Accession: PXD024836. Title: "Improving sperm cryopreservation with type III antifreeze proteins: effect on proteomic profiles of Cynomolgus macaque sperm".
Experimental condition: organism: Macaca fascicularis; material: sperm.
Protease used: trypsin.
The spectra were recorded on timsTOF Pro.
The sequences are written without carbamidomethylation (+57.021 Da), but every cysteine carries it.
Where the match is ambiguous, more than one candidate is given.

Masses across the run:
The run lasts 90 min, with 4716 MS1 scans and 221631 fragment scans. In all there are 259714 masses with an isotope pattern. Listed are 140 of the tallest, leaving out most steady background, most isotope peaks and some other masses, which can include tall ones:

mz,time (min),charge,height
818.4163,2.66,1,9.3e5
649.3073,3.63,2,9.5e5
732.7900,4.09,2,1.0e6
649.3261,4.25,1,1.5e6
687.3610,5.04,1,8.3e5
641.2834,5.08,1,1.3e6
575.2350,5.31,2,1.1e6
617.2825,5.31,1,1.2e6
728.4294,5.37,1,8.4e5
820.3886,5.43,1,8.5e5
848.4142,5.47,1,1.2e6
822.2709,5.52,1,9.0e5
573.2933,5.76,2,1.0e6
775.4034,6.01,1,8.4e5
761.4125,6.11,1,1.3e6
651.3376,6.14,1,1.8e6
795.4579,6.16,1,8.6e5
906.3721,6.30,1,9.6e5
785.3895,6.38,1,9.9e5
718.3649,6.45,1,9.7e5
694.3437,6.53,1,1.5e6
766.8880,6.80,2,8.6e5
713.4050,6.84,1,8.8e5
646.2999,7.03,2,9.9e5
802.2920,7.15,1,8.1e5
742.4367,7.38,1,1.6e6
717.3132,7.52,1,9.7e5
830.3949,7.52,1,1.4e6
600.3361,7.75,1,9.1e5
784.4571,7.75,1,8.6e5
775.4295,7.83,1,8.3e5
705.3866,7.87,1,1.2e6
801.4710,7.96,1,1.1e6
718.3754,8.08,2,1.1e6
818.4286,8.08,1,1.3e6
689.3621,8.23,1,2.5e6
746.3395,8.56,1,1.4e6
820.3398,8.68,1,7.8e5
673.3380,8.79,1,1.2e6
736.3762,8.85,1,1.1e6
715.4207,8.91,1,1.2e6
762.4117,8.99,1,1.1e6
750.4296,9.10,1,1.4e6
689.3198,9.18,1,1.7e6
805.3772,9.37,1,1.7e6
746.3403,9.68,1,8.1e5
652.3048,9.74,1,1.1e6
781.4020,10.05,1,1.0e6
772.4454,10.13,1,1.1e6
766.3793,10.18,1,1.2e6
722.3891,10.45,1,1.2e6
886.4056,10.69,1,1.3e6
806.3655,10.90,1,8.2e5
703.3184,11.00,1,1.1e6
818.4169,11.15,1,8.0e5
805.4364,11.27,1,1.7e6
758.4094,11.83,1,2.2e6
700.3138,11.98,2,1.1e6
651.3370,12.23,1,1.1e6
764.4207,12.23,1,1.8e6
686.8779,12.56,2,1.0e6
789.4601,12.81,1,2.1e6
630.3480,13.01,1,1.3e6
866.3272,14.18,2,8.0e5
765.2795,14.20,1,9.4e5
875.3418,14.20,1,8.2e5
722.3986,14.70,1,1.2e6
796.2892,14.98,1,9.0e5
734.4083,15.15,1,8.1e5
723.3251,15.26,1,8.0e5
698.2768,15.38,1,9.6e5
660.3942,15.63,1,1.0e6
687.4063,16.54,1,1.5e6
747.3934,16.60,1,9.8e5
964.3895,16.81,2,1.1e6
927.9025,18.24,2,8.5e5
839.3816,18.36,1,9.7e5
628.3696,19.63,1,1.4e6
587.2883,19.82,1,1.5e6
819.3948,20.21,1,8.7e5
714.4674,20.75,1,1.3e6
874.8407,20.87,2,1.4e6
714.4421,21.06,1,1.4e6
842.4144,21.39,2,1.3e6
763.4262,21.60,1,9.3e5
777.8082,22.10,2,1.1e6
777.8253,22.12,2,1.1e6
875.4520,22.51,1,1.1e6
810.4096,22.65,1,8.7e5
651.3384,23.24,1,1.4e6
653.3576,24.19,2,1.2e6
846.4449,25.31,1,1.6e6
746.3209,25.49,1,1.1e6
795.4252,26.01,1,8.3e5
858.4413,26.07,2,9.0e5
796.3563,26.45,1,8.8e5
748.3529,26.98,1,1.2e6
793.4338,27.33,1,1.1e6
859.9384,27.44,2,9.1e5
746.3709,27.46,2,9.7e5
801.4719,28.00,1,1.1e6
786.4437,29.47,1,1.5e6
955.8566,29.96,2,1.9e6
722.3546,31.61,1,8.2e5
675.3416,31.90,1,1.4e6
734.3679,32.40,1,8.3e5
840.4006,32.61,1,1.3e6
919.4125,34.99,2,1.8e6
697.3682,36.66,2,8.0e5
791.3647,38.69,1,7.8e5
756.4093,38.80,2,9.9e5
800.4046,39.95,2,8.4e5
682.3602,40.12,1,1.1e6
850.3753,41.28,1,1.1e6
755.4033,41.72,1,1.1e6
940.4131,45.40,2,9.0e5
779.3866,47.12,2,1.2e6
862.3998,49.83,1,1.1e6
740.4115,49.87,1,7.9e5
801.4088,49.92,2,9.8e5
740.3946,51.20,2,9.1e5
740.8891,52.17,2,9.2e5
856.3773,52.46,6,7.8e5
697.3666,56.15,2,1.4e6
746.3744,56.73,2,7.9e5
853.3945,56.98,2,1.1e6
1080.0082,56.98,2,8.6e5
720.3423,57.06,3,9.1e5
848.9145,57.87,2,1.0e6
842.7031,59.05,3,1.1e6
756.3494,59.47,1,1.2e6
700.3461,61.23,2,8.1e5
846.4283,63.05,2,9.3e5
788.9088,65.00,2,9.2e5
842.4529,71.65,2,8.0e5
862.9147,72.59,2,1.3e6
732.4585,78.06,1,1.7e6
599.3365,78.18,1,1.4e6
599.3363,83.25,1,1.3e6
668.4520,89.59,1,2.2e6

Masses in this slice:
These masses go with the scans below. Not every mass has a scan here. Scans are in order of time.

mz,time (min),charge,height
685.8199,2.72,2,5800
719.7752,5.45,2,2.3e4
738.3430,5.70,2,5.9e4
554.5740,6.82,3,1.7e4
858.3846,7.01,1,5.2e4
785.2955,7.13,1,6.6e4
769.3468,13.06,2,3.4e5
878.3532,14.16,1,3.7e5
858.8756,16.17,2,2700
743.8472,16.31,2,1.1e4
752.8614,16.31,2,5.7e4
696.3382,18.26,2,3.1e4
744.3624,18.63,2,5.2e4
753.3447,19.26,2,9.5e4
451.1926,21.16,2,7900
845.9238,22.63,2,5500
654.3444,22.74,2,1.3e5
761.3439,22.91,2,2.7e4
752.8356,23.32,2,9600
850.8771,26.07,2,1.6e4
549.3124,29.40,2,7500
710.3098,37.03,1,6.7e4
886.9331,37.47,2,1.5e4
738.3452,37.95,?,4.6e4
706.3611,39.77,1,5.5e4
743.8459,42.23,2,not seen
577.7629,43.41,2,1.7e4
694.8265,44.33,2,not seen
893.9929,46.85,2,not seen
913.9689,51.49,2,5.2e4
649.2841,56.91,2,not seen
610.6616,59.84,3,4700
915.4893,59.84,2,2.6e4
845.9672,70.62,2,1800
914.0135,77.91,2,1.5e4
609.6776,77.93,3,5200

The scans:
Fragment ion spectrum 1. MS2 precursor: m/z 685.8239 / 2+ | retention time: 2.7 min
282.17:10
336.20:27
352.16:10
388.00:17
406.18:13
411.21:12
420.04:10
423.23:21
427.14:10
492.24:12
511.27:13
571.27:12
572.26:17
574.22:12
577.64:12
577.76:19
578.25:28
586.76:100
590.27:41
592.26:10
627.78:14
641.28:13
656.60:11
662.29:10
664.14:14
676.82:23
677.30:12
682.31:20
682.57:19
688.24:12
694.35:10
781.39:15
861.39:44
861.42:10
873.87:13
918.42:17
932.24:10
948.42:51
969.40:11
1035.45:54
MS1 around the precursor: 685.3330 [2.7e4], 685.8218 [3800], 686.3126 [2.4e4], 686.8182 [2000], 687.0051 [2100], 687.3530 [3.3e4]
Matched peaks:
m/z 586.76: y12++
m/z 1035.45: y11+
m/z 948.42: y10+
m/z 861.39: y9+
m/z 590.27: y6+
m/z 578.25: y12-NH3++
m/z 336.20: b3+
m/z 676.82: p-H2O++
m/z 423.23: b4+
m/z 577.76: y12-H2O++
m/z 572.26: y6-H2O+
m/z 781.39: b8+
m/z 627.78: y13-NH3++
m/z 677.30: y7+
m/z 492.24: b5-H2O+
m/z 694.35: b7+
Best hit: VVHSSPSSPSSDGK, 90%

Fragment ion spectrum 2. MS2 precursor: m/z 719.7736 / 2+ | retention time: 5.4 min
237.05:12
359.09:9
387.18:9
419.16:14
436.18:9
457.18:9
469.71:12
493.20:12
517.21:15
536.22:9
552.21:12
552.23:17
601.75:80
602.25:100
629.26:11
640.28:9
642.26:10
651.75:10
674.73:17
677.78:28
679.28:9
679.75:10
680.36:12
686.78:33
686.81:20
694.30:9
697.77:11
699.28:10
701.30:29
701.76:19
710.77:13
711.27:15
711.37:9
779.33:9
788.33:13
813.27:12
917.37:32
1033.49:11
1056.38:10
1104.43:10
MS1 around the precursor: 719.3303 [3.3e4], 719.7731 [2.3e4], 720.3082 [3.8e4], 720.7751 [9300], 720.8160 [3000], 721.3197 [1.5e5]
Matched peaks: none made
Best hit: not identified

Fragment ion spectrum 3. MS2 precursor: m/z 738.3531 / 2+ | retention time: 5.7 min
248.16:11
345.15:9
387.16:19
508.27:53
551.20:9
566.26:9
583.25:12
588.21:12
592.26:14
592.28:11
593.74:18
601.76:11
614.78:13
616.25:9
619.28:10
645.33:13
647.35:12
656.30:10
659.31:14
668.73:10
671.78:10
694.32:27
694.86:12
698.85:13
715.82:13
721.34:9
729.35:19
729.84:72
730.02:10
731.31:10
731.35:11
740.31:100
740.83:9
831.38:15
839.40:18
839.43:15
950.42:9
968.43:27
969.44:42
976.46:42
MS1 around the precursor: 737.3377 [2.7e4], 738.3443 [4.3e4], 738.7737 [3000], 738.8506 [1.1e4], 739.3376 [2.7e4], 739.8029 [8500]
Matched peaks:
m/z 729.84: p-NH3++
m/z 508.27: y4+
m/z 976.46: y8+
m/z 968.43: b9+
m/z 694.32: b7+
m/z 387.16: b4+
m/z 839.40: y7+
m/z 659.31: y11++
m/z 645.33: y5+
m/z 614.78: b11++
m/z 248.16: y2+
m/z 656.30: b12-H2O++
m/z 950.42: b9-H2O+
Best hit: GTNNIHGHHPYTK, 99%

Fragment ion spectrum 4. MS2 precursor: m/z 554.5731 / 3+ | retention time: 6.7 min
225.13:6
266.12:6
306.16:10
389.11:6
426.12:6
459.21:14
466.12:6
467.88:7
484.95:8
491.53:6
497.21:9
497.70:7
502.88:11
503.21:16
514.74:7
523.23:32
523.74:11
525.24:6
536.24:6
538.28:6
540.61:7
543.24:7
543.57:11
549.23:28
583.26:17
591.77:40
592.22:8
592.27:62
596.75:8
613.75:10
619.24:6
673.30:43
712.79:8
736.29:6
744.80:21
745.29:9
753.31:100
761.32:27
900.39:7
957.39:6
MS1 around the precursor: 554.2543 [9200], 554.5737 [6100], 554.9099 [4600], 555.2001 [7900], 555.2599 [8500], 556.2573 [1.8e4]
Matched peaks:
m/z 753.31: y11++
m/z 673.30: y10++
m/z 591.77: y9++
m/z 523.23: y8++
m/z 549.23: y4+
m/z 761.32: y6+
m/z 744.80: y11-NH3++
m/z 583.26: y9-NH3++
m/z 459.21: y7++
m/z 306.16: y2+
m/z 745.29: b6+
m/z 900.39: y7-NH3+
m/z 266.12: y4-H2O++
Best hit: GVCYHQRPDENMR, 99%

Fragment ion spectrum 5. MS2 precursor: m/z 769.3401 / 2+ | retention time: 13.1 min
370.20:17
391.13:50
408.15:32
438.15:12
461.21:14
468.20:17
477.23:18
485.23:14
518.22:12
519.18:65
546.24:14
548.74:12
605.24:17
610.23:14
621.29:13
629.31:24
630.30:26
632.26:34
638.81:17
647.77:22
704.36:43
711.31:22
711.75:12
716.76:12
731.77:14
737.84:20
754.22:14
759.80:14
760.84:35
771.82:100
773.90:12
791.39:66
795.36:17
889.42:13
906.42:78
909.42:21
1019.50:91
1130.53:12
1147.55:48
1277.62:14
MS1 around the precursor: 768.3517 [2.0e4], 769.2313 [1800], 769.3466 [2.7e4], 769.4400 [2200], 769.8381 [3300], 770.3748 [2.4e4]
Matched peaks:
m/z 1019.50: y9+
m/z 906.42: y8+
m/z 791.39: y7+
m/z 519.18: b4+
m/z 391.13: b3+
m/z 1147.55: y10+
m/z 704.36: y6+
m/z 760.84: p-NH3++
m/z 632.26: b5+
m/z 629.31: y11-H2O++
m/z 477.23: y4+
m/z 485.23: internal QQLD
m/z 1130.53: y10-NH3+
Best hit: DM[Oxidation]QQLDSNLNSTR, 90%

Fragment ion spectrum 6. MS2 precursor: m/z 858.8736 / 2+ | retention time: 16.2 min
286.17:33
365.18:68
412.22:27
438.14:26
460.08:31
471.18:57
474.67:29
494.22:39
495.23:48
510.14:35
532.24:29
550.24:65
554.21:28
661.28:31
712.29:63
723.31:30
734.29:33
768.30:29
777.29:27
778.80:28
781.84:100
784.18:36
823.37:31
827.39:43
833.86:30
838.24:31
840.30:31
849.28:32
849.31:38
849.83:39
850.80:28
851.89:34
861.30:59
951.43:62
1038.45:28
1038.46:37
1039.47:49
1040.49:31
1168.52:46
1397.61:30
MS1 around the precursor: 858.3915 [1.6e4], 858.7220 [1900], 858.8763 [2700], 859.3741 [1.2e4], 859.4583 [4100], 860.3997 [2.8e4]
Matched peaks:
m/z 365.18: y3+
m/z 550.24: b5+
m/z 951.43: y8+
m/z 494.22: y4+
m/z 1038.46: y9+
m/z 661.28: b6-H2O+
m/z 823.37: y7+
m/z 1397.61: y12+
m/z 532.24: b5-H2O+
Best hit: VGYTEESQTDIEAM[Oxidation]K, 90%

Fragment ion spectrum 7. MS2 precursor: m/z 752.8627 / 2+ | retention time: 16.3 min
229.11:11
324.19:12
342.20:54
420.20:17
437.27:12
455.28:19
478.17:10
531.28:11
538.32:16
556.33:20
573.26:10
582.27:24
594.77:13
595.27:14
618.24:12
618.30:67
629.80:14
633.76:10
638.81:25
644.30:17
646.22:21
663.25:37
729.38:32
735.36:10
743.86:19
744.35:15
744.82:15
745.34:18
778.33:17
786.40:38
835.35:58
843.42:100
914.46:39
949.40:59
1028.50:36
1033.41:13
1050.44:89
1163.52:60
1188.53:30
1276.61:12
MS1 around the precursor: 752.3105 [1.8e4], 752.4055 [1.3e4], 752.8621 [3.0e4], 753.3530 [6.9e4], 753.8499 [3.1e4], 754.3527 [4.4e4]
Matched peaks:
m/z 1050.44: y10+
m/z 618.30: y6+
m/z 1163.52: y11+
m/z 949.40: y9+
m/z 835.35: y8+
m/z 342.20: b3+
m/z 638.81: y12++
m/z 582.27: y11++
m/z 556.33: b5+
m/z 743.86: p-H2O++
m/z 455.28: b4+
m/z 778.33: y7+
m/z 420.20: y4+
m/z 538.32: b5-H2O+
m/z 744.35: p-NH3++
m/z 629.80: y12-H2O++
m/z 1033.41: y10-NH3+
m/z 1276.61: y12+
m/z 324.19: b3-H2O+
m/z 437.27: b4-H2O+
m/z 229.11: b2+
m/z 573.26: y11-H2O++
Best hit: EVILTNGCPTGESK, 99%

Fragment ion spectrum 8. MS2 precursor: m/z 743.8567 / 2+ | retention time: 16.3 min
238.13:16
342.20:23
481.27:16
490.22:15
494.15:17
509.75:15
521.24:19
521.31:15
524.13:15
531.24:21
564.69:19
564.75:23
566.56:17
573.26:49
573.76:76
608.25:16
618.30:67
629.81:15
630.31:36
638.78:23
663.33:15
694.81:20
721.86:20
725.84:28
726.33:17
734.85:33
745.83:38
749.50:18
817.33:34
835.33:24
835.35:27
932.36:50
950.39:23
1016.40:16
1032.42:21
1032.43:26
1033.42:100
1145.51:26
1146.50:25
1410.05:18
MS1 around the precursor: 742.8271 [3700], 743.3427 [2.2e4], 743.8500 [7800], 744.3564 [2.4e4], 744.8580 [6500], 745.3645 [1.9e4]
Matched peaks:
m/z 618.30: y6+
m/z 932.36: y9-NH3+
m/z 573.26: y11++
m/z 734.85: p-H2O++
m/z 835.35: y8+
m/z 1145.51: y11+
m/z 1032.43: y10+
m/z 564.75: y11-NH3++
m/z 342.20: b3+
m/z 521.24: y5+
m/z 629.81: y12++
Best hit: EVILT[Dehydrated]NGCPTGESK, 40%

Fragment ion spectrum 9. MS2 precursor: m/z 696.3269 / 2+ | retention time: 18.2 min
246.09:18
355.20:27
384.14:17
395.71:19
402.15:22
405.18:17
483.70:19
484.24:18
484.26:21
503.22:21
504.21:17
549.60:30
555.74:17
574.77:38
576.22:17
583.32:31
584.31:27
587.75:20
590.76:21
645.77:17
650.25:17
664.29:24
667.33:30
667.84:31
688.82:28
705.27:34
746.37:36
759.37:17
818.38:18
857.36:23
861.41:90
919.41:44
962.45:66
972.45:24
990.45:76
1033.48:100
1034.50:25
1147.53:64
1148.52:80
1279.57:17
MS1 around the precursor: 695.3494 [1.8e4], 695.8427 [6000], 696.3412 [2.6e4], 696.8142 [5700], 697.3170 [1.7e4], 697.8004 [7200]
Matched peaks:
m/z 1033.48: y10+
m/z 1148.52: y11+ iso1
m/z 962.45: y9+
m/z 1147.53: y11+
m/z 395.71: y7++
Best hit: LMNADGTTLQDGR, 65%

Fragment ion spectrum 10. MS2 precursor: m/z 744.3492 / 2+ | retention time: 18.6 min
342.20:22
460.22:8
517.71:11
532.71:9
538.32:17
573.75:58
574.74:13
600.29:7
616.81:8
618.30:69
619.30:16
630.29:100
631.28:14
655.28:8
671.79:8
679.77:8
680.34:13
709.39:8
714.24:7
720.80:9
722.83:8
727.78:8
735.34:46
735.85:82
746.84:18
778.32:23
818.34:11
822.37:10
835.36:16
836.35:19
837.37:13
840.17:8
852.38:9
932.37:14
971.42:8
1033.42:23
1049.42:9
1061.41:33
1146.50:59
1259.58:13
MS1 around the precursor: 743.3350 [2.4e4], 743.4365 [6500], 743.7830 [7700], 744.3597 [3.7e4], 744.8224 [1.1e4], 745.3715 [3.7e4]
Against scan 7, the neutral mass is about 17.03 Da lighter. The peaks in common include that scan's b3+, y6+ and y7+. Shifted by that mass, divided by the ion's charge: that scan's y9+ to 932.37, y10+ to 1033.42, y11+ to 1146.50, y11++ to 573.75, y12+ to 1259.58.
Matched peaks:
m/z 630.29: y12++
m/z 618.30: y6+
m/z 1146.50: y11+
m/z 573.75: y11++
m/z 735.34: p-H2O++
m/z 1033.42: y10+
m/z 778.32: y7+
m/z 342.20: b3+
m/z 538.32: b5-H2O+
m/z 932.37: y9+
m/z 1259.58: y12+
m/z 852.38: b8-H2O+
m/z 600.29: y6-H2O+
Best hit: EVILTN[Ammonia-loss]GCPTGESK, 75%

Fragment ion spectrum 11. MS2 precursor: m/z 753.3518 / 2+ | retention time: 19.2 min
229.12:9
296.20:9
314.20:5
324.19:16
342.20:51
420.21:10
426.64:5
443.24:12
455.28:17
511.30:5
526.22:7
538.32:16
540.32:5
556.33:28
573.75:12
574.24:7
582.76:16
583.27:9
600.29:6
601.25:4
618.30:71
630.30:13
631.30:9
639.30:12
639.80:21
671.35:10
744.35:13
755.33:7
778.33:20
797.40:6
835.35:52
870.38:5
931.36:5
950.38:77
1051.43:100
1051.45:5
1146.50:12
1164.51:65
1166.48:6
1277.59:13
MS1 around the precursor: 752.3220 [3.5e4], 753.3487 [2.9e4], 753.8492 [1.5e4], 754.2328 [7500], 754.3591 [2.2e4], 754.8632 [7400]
Against scan 7, the neutral mass is about 0.98 Da heavier. The peaks in common include scan 7's b2+, b3+, b4+, b5+, y4+, y6+, y7+ and y8+. Moved by the same mass, divided by the ion's charge: that scan's y9+ to 950.38, y10+ to 1051.43, y11+ to 1164.51, y11++ to 582.76, y12+ to 1277.59.
Matched peaks:
m/z 1051.43: y10+
m/z 950.38: y9+
m/z 618.30: y6+
m/z 1164.51: y11+
m/z 835.35: y8+
m/z 342.20: b3+
m/z 556.33: b5+
m/z 778.33: y7+
m/z 455.28: b4+
m/z 582.76: y11++
m/z 538.32: b5-H2O+
m/z 324.19: b3-H2O+
m/z 744.35: p-H2O++
m/z 1277.59: y12+
m/z 639.30: y12++
m/z 573.75: y11-H2O++
m/z 1146.50: y11-H2O+
m/z 443.24: internal ILTN[Deamidated]
m/z 671.35: b6+
m/z 420.21: y4+
m/z 229.12: b2+
m/z 574.24: y11-NH3++
m/z 526.22: y10++
m/z 600.29: y6-H2O+
m/z 314.20: a3+
Best hit: EVILTN[Deamidated]GCPTGESK, 99%

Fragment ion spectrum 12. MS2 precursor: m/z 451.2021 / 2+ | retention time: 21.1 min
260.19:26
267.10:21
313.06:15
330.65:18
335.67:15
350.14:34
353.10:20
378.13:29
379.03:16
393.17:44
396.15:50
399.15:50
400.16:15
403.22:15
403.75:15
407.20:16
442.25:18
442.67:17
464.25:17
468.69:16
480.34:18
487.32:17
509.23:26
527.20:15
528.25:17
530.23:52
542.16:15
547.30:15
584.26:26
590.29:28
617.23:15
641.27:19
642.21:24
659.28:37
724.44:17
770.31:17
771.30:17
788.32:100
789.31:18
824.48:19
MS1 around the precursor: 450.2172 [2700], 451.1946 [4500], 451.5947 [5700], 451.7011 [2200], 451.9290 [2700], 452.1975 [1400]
Matched peaks:
m/z 788.32: y6+
m/z 530.23: y4+
m/z 396.15: internal EEH
m/z 393.17: y3+
m/z 659.28: y5+
m/z 509.23: b4+
m/z 641.27: y5-H2O+
m/z 770.31: y6-H2O+
m/z 771.30: y6-NH3+
Best hit: LEEHMDK, 98%

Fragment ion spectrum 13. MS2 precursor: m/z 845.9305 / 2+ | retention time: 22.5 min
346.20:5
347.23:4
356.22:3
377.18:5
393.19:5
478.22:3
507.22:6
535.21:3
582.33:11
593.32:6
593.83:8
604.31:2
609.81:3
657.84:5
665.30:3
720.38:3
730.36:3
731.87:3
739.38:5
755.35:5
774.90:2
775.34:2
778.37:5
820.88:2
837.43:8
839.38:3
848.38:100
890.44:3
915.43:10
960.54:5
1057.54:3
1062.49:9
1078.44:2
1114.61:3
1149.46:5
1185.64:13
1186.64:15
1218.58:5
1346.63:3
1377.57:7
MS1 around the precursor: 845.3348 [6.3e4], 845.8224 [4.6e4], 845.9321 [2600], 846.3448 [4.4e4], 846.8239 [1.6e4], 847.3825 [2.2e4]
Matched peaks:
m/z 1186.64: y10+ iso1
m/z 1185.64: y10+
m/z 582.33: y5+
m/z 837.43: p-NH3++
m/z 593.83: y10++ iso1
m/z 593.32: y10++
m/z 657.84: y11++
m/z 377.18: b3+
m/z 739.38: y12++
m/z 960.54: y8+
m/z 346.20: y3+
m/z 730.36: y12-H2O++
Best hit: NVYEPQLQHHVAQK, 90%

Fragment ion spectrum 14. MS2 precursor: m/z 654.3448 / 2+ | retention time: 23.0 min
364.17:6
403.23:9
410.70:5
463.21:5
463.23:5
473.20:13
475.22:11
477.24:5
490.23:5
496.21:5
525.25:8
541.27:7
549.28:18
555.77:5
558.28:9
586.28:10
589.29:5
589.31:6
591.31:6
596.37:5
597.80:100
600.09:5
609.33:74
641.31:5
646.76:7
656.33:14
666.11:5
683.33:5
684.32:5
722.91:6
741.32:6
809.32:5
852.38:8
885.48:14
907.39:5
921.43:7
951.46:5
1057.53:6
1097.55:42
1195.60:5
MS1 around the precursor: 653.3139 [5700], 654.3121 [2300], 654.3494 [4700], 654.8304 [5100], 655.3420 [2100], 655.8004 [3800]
Matched peaks:
m/z 597.80: y10++
m/z 609.33: y5+
m/z 1097.55: y9+
m/z 549.28: y9++
m/z 885.48: y7+
m/z 473.20: internal PPDY
m/z 586.28: b5+
m/z 589.29: y10-NH3++
m/z 477.24: internal IPHE
m/z 683.33: internal PPDYIP
m/z 463.23: internal PHEV
Best hit: LPPDYIPHEVK, 99%

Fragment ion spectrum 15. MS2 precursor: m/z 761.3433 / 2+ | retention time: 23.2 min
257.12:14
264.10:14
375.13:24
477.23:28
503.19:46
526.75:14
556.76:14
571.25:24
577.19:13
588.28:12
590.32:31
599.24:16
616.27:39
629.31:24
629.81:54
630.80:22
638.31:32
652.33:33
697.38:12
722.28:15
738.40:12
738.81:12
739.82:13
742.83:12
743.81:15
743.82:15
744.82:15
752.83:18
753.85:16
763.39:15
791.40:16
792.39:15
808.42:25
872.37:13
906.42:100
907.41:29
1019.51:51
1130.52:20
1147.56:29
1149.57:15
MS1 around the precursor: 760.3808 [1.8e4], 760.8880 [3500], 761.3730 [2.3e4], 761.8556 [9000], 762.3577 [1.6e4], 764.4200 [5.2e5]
Relative to scan 5, the neutral mass is about 15.99 Da lighter. Recurring here: that scan's y4+, y7+, y8+, y9+ and y10+. Moved by the same mass: that scan's b3+ to 375.13, b4+ to 503.19, b5+ to 616.27.
Matched peaks:
m/z 906.42: y8+
m/z 629.81: y11-NH3++
m/z 1019.51: y9+
m/z 503.19: b4+
m/z 616.27: b5+
m/z 638.31: y11++
m/z 590.32: y5+
m/z 1147.56: y10+
m/z 477.23: y4+
m/z 629.31: y11-H2O++
m/z 375.13: b3+
m/z 1130.52: y10-NH3+
m/z 752.83: p-NH3++
m/z 791.40: y7+
m/z 599.24: b5-NH3+
m/z 257.12: internal QQ
m/z 588.28: a5+
Best hit: DMQQLDSNLNSTR, 99%

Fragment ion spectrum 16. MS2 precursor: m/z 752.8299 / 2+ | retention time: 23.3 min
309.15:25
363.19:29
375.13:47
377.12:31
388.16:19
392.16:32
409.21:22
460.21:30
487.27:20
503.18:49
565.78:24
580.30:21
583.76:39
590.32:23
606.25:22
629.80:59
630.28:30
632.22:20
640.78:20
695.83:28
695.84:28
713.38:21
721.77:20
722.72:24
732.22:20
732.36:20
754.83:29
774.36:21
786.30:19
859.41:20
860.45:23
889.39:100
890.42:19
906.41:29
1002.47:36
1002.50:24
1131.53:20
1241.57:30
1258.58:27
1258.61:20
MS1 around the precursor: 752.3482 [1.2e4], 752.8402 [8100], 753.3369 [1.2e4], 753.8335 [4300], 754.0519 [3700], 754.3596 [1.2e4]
Matched peaks:
m/z 889.39: y8+
m/z 629.80: y11++
m/z 503.18: b4+
m/z 375.13: b3+
m/z 1241.57: y11-NH3+
m/z 460.21: y4+
m/z 363.19: y3+
m/z 1002.50: y9+
m/z 565.78: y10++
m/z 774.36: y7+
m/z 1258.61: y11+
m/z 388.16: internal MQQ
Best hit: DMQQLDSNLN[Ammonia-loss]STR, 35%; or DMQQLDSN[Ammonia-loss]LNSTR, 35%
Same sequence; the site is what is uncertain.

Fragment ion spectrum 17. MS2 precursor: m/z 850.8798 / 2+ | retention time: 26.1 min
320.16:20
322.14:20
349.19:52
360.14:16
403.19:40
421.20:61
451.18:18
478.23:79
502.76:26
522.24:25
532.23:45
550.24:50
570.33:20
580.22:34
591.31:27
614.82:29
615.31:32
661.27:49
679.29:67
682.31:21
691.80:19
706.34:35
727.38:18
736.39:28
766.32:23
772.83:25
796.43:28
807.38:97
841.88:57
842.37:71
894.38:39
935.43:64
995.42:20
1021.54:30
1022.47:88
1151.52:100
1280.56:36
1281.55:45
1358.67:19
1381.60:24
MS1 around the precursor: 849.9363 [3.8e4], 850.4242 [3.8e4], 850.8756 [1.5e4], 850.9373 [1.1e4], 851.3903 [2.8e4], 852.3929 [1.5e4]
Relative to scan 6, this peptide measures about 15.99 Da lighter. The peaks in common include that scan's b5+. Shifted by that mass: that scan's y3+ to 349.19, y4+ to 478.23, y7+ to 807.38, y8+ to 935.43, y9+ to 1022.47.
Matched peaks:
m/z 1151.52: y10+
m/z 807.38: y7+
m/z 1022.47: y9+
m/z 478.23: y4+
m/z 842.37: p-NH3++
m/z 679.29: b6+
m/z 935.43: y8+
m/z 421.20: b4+
m/z 841.88: p-H2O++
m/z 349.19: y3+
m/z 550.24: b5+
m/z 661.27: b6-H2O+
m/z 532.23: b5-H2O+
m/z 1281.55: y11+ iso1
m/z 403.19: b4-H2O+
m/z 894.38: b8+
m/z 1280.56: y11+
m/z 706.34: y6+
m/z 591.31: y5+
m/z 772.83: y13++
m/z 1381.60: y12+
m/z 766.32: b7+
m/z 995.42: b9+
m/z 320.16: b3+
m/z 451.18: internal GYTE
m/z 360.14: internal TEE
Best hit: VGYTEESQTDIEAMK, 99%

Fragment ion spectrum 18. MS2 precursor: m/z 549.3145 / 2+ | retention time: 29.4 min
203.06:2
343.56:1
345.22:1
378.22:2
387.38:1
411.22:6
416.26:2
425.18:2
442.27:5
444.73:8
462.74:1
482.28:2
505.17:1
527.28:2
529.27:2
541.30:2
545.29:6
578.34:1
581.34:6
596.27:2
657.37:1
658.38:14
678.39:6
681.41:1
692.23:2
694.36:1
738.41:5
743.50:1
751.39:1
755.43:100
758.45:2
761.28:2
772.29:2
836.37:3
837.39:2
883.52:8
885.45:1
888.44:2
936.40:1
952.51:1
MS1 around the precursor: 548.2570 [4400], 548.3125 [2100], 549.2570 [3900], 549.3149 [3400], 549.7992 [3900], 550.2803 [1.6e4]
Matched peaks:
m/z 755.43: y7+
m/z 658.38: y6+
m/z 883.52: y8+
m/z 411.22: internal PLEA
m/z 545.29: y5+
m/z 442.27: y8++
m/z 738.41: y7-NH3+
m/z 378.22: y7++
m/z 416.26: y4+
m/z 527.28: y5-H2O+
m/z 345.22: y3+
Best hit: DVKPLEAVAR, 99%

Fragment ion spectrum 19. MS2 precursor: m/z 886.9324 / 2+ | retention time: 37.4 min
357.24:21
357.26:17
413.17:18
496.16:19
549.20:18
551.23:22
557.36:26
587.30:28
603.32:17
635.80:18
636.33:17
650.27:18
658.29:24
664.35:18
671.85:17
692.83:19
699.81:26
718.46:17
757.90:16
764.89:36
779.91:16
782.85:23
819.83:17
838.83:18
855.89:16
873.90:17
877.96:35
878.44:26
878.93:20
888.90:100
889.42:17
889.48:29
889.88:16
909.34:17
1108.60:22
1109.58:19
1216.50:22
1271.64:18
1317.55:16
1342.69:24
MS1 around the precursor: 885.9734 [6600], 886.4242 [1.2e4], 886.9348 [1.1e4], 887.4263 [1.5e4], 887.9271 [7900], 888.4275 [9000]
Matched peaks:
m/z 764.89: y14++
m/z 699.81: b13-H2O++
m/z 557.36: y5+
m/z 878.44: p-NH3++
m/z 1342.69: y12+
m/z 1108.60: y10+
m/z 1216.50: b11+
m/z 357.24: y3+
m/z 650.27: b12-H2O++
m/z 1271.64: y11+
m/z 413.17: b4-H2O+
m/z 636.33: y11++
m/z 671.85: y12++
m/z 909.34: b8+
m/z 1317.55: b12+
Best hit: EDSVAYEDHGITVLPK, 85%

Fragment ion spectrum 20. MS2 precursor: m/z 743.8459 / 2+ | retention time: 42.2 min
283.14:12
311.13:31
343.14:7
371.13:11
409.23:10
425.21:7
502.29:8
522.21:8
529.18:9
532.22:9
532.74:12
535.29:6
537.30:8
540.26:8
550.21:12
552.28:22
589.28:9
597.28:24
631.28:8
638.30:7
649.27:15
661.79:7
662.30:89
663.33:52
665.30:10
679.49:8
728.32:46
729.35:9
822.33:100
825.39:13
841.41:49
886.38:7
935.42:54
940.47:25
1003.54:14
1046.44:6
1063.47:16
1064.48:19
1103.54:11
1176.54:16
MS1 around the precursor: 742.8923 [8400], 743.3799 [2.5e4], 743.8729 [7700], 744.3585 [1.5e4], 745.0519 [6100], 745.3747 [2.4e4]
Matched peaks:
m/z 822.33: y7+
m/z 662.30: y6+
m/z 935.42: y8+
m/z 311.13: b2+
m/z 552.28: b4+
m/z 1064.48: y9+ iso1
m/z 1176.54: y10+
m/z 1063.47: y9+
m/z 825.39: b6+
m/z 283.14: a2+
m/z 661.79: y11-NH3++
m/z 1046.44: y9-NH3+
Best hit: FYLQLCPSSDTR, 90%

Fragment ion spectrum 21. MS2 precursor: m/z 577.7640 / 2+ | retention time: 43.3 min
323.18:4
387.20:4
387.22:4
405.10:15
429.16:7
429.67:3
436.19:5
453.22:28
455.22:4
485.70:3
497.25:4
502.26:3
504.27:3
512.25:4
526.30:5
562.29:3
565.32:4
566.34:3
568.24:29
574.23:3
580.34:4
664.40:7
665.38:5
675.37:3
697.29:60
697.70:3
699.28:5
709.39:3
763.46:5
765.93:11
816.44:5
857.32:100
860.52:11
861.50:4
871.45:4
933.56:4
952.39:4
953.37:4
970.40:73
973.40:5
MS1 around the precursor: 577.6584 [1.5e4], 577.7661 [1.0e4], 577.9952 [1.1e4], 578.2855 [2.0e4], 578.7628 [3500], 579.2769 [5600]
Matched peaks:
m/z 857.32: y6+
m/z 970.40: y7+
m/z 697.29: y5+
m/z 568.24: y4+
m/z 453.22: y3+
m/z 405.10: internal CED
m/z 429.16: y6++
m/z 387.20: internal LLC
m/z 952.39: y7-H2O+
m/z 953.37: y7-NH3+
m/z 485.70: y7++
Best hit: ALLCEDMFR, 99%

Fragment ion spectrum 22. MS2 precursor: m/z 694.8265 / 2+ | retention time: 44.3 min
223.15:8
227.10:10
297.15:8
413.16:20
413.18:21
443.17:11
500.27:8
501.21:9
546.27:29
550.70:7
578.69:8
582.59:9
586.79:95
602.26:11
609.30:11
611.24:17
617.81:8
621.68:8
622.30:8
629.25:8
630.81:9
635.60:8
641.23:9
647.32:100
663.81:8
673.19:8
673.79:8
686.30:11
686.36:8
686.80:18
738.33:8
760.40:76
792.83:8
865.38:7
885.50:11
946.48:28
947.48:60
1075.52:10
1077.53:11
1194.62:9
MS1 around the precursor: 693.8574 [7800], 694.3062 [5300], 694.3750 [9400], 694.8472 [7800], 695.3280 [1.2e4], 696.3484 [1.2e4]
Matched peaks:
m/z 647.32: y5+
m/z 586.79: y9++
m/z 760.40: y6+
m/z 546.27: y4+
m/z 946.48: y7+
m/z 413.18: internal PEW
m/z 611.24: b5-H2O+
m/z 443.17: b4+
m/z 1075.52: y8+
m/z 227.10: internal PE
m/z 629.25: b5+
Best hit: ESPEWITQGWR, 99%

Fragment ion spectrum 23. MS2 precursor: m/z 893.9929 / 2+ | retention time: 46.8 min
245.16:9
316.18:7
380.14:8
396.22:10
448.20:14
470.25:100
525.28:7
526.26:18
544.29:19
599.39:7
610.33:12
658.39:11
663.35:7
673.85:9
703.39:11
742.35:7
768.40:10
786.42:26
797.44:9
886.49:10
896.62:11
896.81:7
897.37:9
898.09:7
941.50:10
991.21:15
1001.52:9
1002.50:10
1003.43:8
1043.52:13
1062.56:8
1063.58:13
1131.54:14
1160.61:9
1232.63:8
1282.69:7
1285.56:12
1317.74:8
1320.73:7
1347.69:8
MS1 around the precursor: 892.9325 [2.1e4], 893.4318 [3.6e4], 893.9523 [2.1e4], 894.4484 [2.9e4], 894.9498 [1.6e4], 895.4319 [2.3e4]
Matched peaks:
m/z 470.25: y4+
m/z 544.29: b10-H2O++
m/z 396.22: b4-NH3+
m/z 797.44: y7+
m/z 1160.61: y10+
m/z 1317.74: b12+
Best hit: KGINTLVTYDLVPEPK, 60%

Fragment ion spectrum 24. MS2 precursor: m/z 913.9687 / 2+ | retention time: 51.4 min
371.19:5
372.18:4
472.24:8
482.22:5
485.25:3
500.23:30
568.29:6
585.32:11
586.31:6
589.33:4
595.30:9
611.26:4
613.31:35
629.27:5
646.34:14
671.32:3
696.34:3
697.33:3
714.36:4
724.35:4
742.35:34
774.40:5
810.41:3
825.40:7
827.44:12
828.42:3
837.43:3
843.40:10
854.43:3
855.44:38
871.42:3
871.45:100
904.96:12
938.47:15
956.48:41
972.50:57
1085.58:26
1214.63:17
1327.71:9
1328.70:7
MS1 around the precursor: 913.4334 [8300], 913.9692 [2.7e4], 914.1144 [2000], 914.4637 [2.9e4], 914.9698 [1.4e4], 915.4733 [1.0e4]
Matched peaks:
m/z 871.45: y8+
m/z 972.50: y9+
m/z 956.48: b9+
m/z 855.44: b8+
m/z 613.31: b6+
m/z 742.35: b7+
m/z 500.23: b5+
m/z 1085.58: y10+
m/z 1214.63: y11+
m/z 938.47: b9-H2O+
m/z 646.34: y6+
m/z 827.44: a8+
m/z 904.96: p-H2O++
m/z 585.32: a6+
m/z 595.30: b6-H2O+
m/z 1327.71: y12+
m/z 472.24: a5+
m/z 371.19: b4+
m/z 774.40: y7+
m/z 482.22: b5-H2O+
m/z 589.33: y5+
m/z 714.36: a7+
m/z 837.43: b8-H2O+
m/z 854.43: y8-NH3+
Best hit: AGELELELTPQGTLAER, 99%

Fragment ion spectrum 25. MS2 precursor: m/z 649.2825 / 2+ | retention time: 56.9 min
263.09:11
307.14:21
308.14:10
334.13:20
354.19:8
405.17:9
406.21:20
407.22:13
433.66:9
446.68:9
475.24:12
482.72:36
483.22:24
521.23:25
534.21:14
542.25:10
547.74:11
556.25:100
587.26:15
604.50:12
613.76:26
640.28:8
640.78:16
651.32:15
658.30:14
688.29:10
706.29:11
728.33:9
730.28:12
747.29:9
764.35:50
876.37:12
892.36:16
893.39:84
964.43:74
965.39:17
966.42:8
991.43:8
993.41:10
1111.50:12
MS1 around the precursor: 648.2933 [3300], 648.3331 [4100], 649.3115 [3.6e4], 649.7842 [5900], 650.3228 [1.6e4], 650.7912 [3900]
Matched peaks:
m/z 556.25: y9++
m/z 893.39: y7+
m/z 964.43: y8+
m/z 764.35: y6+
m/z 482.72: y8++
m/z 613.76: y10++
m/z 521.23: y4+
m/z 307.14: y2+
m/z 406.21: y3+
m/z 334.13: b3+
m/z 640.78: p-NH3++
m/z 892.36: b8+
m/z 534.21: b5+
m/z 1111.50: y9+
m/z 876.37: y7-NH3+
m/z 547.74: y9-NH3++
m/z 446.68: b8++
m/z 405.17: b4+
m/z 640.28: p-H2O++
m/z 991.43: b9+
Best hit: ADFAEDKDVCK, 99%

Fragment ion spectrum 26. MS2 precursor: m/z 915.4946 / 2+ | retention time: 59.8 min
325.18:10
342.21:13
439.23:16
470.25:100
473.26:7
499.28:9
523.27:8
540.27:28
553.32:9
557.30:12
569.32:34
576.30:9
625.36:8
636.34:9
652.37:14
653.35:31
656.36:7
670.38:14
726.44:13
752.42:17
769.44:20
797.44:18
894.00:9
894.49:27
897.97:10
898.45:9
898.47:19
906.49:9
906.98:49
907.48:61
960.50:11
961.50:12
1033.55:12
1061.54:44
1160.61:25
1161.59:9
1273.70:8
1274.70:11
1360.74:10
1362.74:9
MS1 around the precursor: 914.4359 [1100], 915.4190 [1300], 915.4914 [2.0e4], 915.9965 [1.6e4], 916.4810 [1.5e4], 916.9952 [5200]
Matched peaks:
m/z 470.25: y4+
m/z 907.48: p-NH3++ iso1
m/z 906.98: p-NH3++
m/z 1061.54: y9+
m/z 569.32: y5+
m/z 653.35: b6-NH3+
m/z 540.27: b5-NH3+
m/z 1160.61: y10+
m/z 769.44: b7+
m/z 797.44: y7+
m/z 752.42: b7-NH3+
m/z 439.23: b4-NH3+
m/z 670.38: b6+
m/z 652.37: b6-H2O+
m/z 342.21: b3+
m/z 557.30: b5+
m/z 1033.55: b9+
m/z 961.50: y8+ iso1
m/z 960.50: y8+
m/z 325.18: b3-NH3+
m/z 1360.74: b12+
m/z 906.49: p-H2O++
m/z 1273.70: y11+
Best hit: K[Carbamyl]GINTLVTYDLVPEPK, 90%

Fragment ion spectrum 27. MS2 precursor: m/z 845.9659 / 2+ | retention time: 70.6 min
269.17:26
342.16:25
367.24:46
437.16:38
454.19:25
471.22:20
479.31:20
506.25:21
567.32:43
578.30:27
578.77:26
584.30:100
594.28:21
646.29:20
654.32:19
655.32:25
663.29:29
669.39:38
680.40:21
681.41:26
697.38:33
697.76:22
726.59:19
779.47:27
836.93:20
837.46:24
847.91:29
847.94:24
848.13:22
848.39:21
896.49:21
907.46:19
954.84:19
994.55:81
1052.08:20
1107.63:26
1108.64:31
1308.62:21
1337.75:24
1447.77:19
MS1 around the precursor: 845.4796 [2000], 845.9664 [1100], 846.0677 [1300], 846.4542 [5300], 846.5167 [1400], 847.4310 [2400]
Matched peaks:
m/z 584.30: b5+
m/z 994.55: y9+
m/z 567.32: y5+
m/z 669.39: a6+
m/z 697.38: b6+
m/z 1108.64: y10+ iso1
m/z 779.47: y7+
m/z 1107.63: y10+
m/z 454.19: b4-NH3+
m/z 837.46: p-NH3++
m/z 680.40: y6+
m/z 471.22: b4+
Best hit: LNQDIISQVLLLHGQ, 90%

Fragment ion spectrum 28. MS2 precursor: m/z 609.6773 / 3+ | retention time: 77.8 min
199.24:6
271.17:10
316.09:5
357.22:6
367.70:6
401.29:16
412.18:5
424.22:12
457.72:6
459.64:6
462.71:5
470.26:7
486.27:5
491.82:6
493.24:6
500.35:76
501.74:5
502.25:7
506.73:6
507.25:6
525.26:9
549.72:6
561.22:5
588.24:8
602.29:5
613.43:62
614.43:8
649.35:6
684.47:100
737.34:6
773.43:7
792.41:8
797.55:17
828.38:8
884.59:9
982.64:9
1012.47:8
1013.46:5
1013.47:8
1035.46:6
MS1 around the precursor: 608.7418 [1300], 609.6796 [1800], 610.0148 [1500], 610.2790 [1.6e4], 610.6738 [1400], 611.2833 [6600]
Matched peaks:
m/z 684.47: y6+
m/z 500.35: y4+
m/z 613.43: y5+
m/z 797.55: y7+
m/z 401.29: y3+
m/z 271.17: y2-NH3+
m/z 884.59: y8+
m/z 1013.47: b10-H2O+ iso1
m/z 792.41: y15-NH3++
m/z 828.38: b8-H2O+
m/z 1012.47: b10-H2O+
m/z 470.26: b4+
m/z 1013.46: b10-NH3+
Best hit: LIENMTSGPSLALVLLR, 90%

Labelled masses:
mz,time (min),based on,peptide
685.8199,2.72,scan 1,VVHSSPSSPSSDGK
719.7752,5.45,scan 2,unknown
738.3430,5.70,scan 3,GTNNIHGHHPYTK
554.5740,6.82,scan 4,GVCYHQRPDENMR
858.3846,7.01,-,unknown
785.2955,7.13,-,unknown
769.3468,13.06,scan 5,DM[Oxidation]QQLDSNLNSTR
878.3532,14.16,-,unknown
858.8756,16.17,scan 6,VGYTEESQTDIEAM[Oxidation]K
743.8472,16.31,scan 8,EVILT[Dehydrated]NGCPTGESK (only a guess)
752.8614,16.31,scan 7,EVILTNGCPTGESK
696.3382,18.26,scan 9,LMNADGTTLQDGR (uncertain)
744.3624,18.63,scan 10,EVILTN[Ammonia-loss]GCPTGESK (uncertain)
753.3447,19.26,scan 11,EVILTN[Deamidated]GCPTGESK
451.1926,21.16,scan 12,LEEHMDK
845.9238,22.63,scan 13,NVYEPQLQHHVAQK
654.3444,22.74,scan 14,LPPDYIPHEVK
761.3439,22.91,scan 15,DMQQLDSNLNSTR
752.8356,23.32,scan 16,DMQQLDSNLN[Ammonia-loss]STR (only a guess)
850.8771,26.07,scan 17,VGYTEESQTDIEAMK
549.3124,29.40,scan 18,DVKPLEAVAR
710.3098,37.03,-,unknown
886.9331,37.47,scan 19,EDSVAYEDHGITVLPK
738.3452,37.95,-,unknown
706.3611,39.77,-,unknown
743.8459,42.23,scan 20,FYLQLCPSSDTR
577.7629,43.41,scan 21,ALLCEDMFR
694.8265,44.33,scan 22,ESPEWITQGWR
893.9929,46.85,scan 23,KGINTLVTYDLVPEPK (uncertain)
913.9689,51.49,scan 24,AGELELELTPQGTLAER
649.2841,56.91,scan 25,ADFAEDKDVCK
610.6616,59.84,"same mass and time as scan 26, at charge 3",K[Carbamyl]GINTLVTYDLVPEPK
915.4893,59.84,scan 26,K[Carbamyl]GINTLVTYDLVPEPK
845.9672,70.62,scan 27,LNQDIISQVLLLHGQ
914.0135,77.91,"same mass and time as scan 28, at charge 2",LIENMTSGPSLALVLLR
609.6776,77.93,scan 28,LIENMTSGPSLALVLLR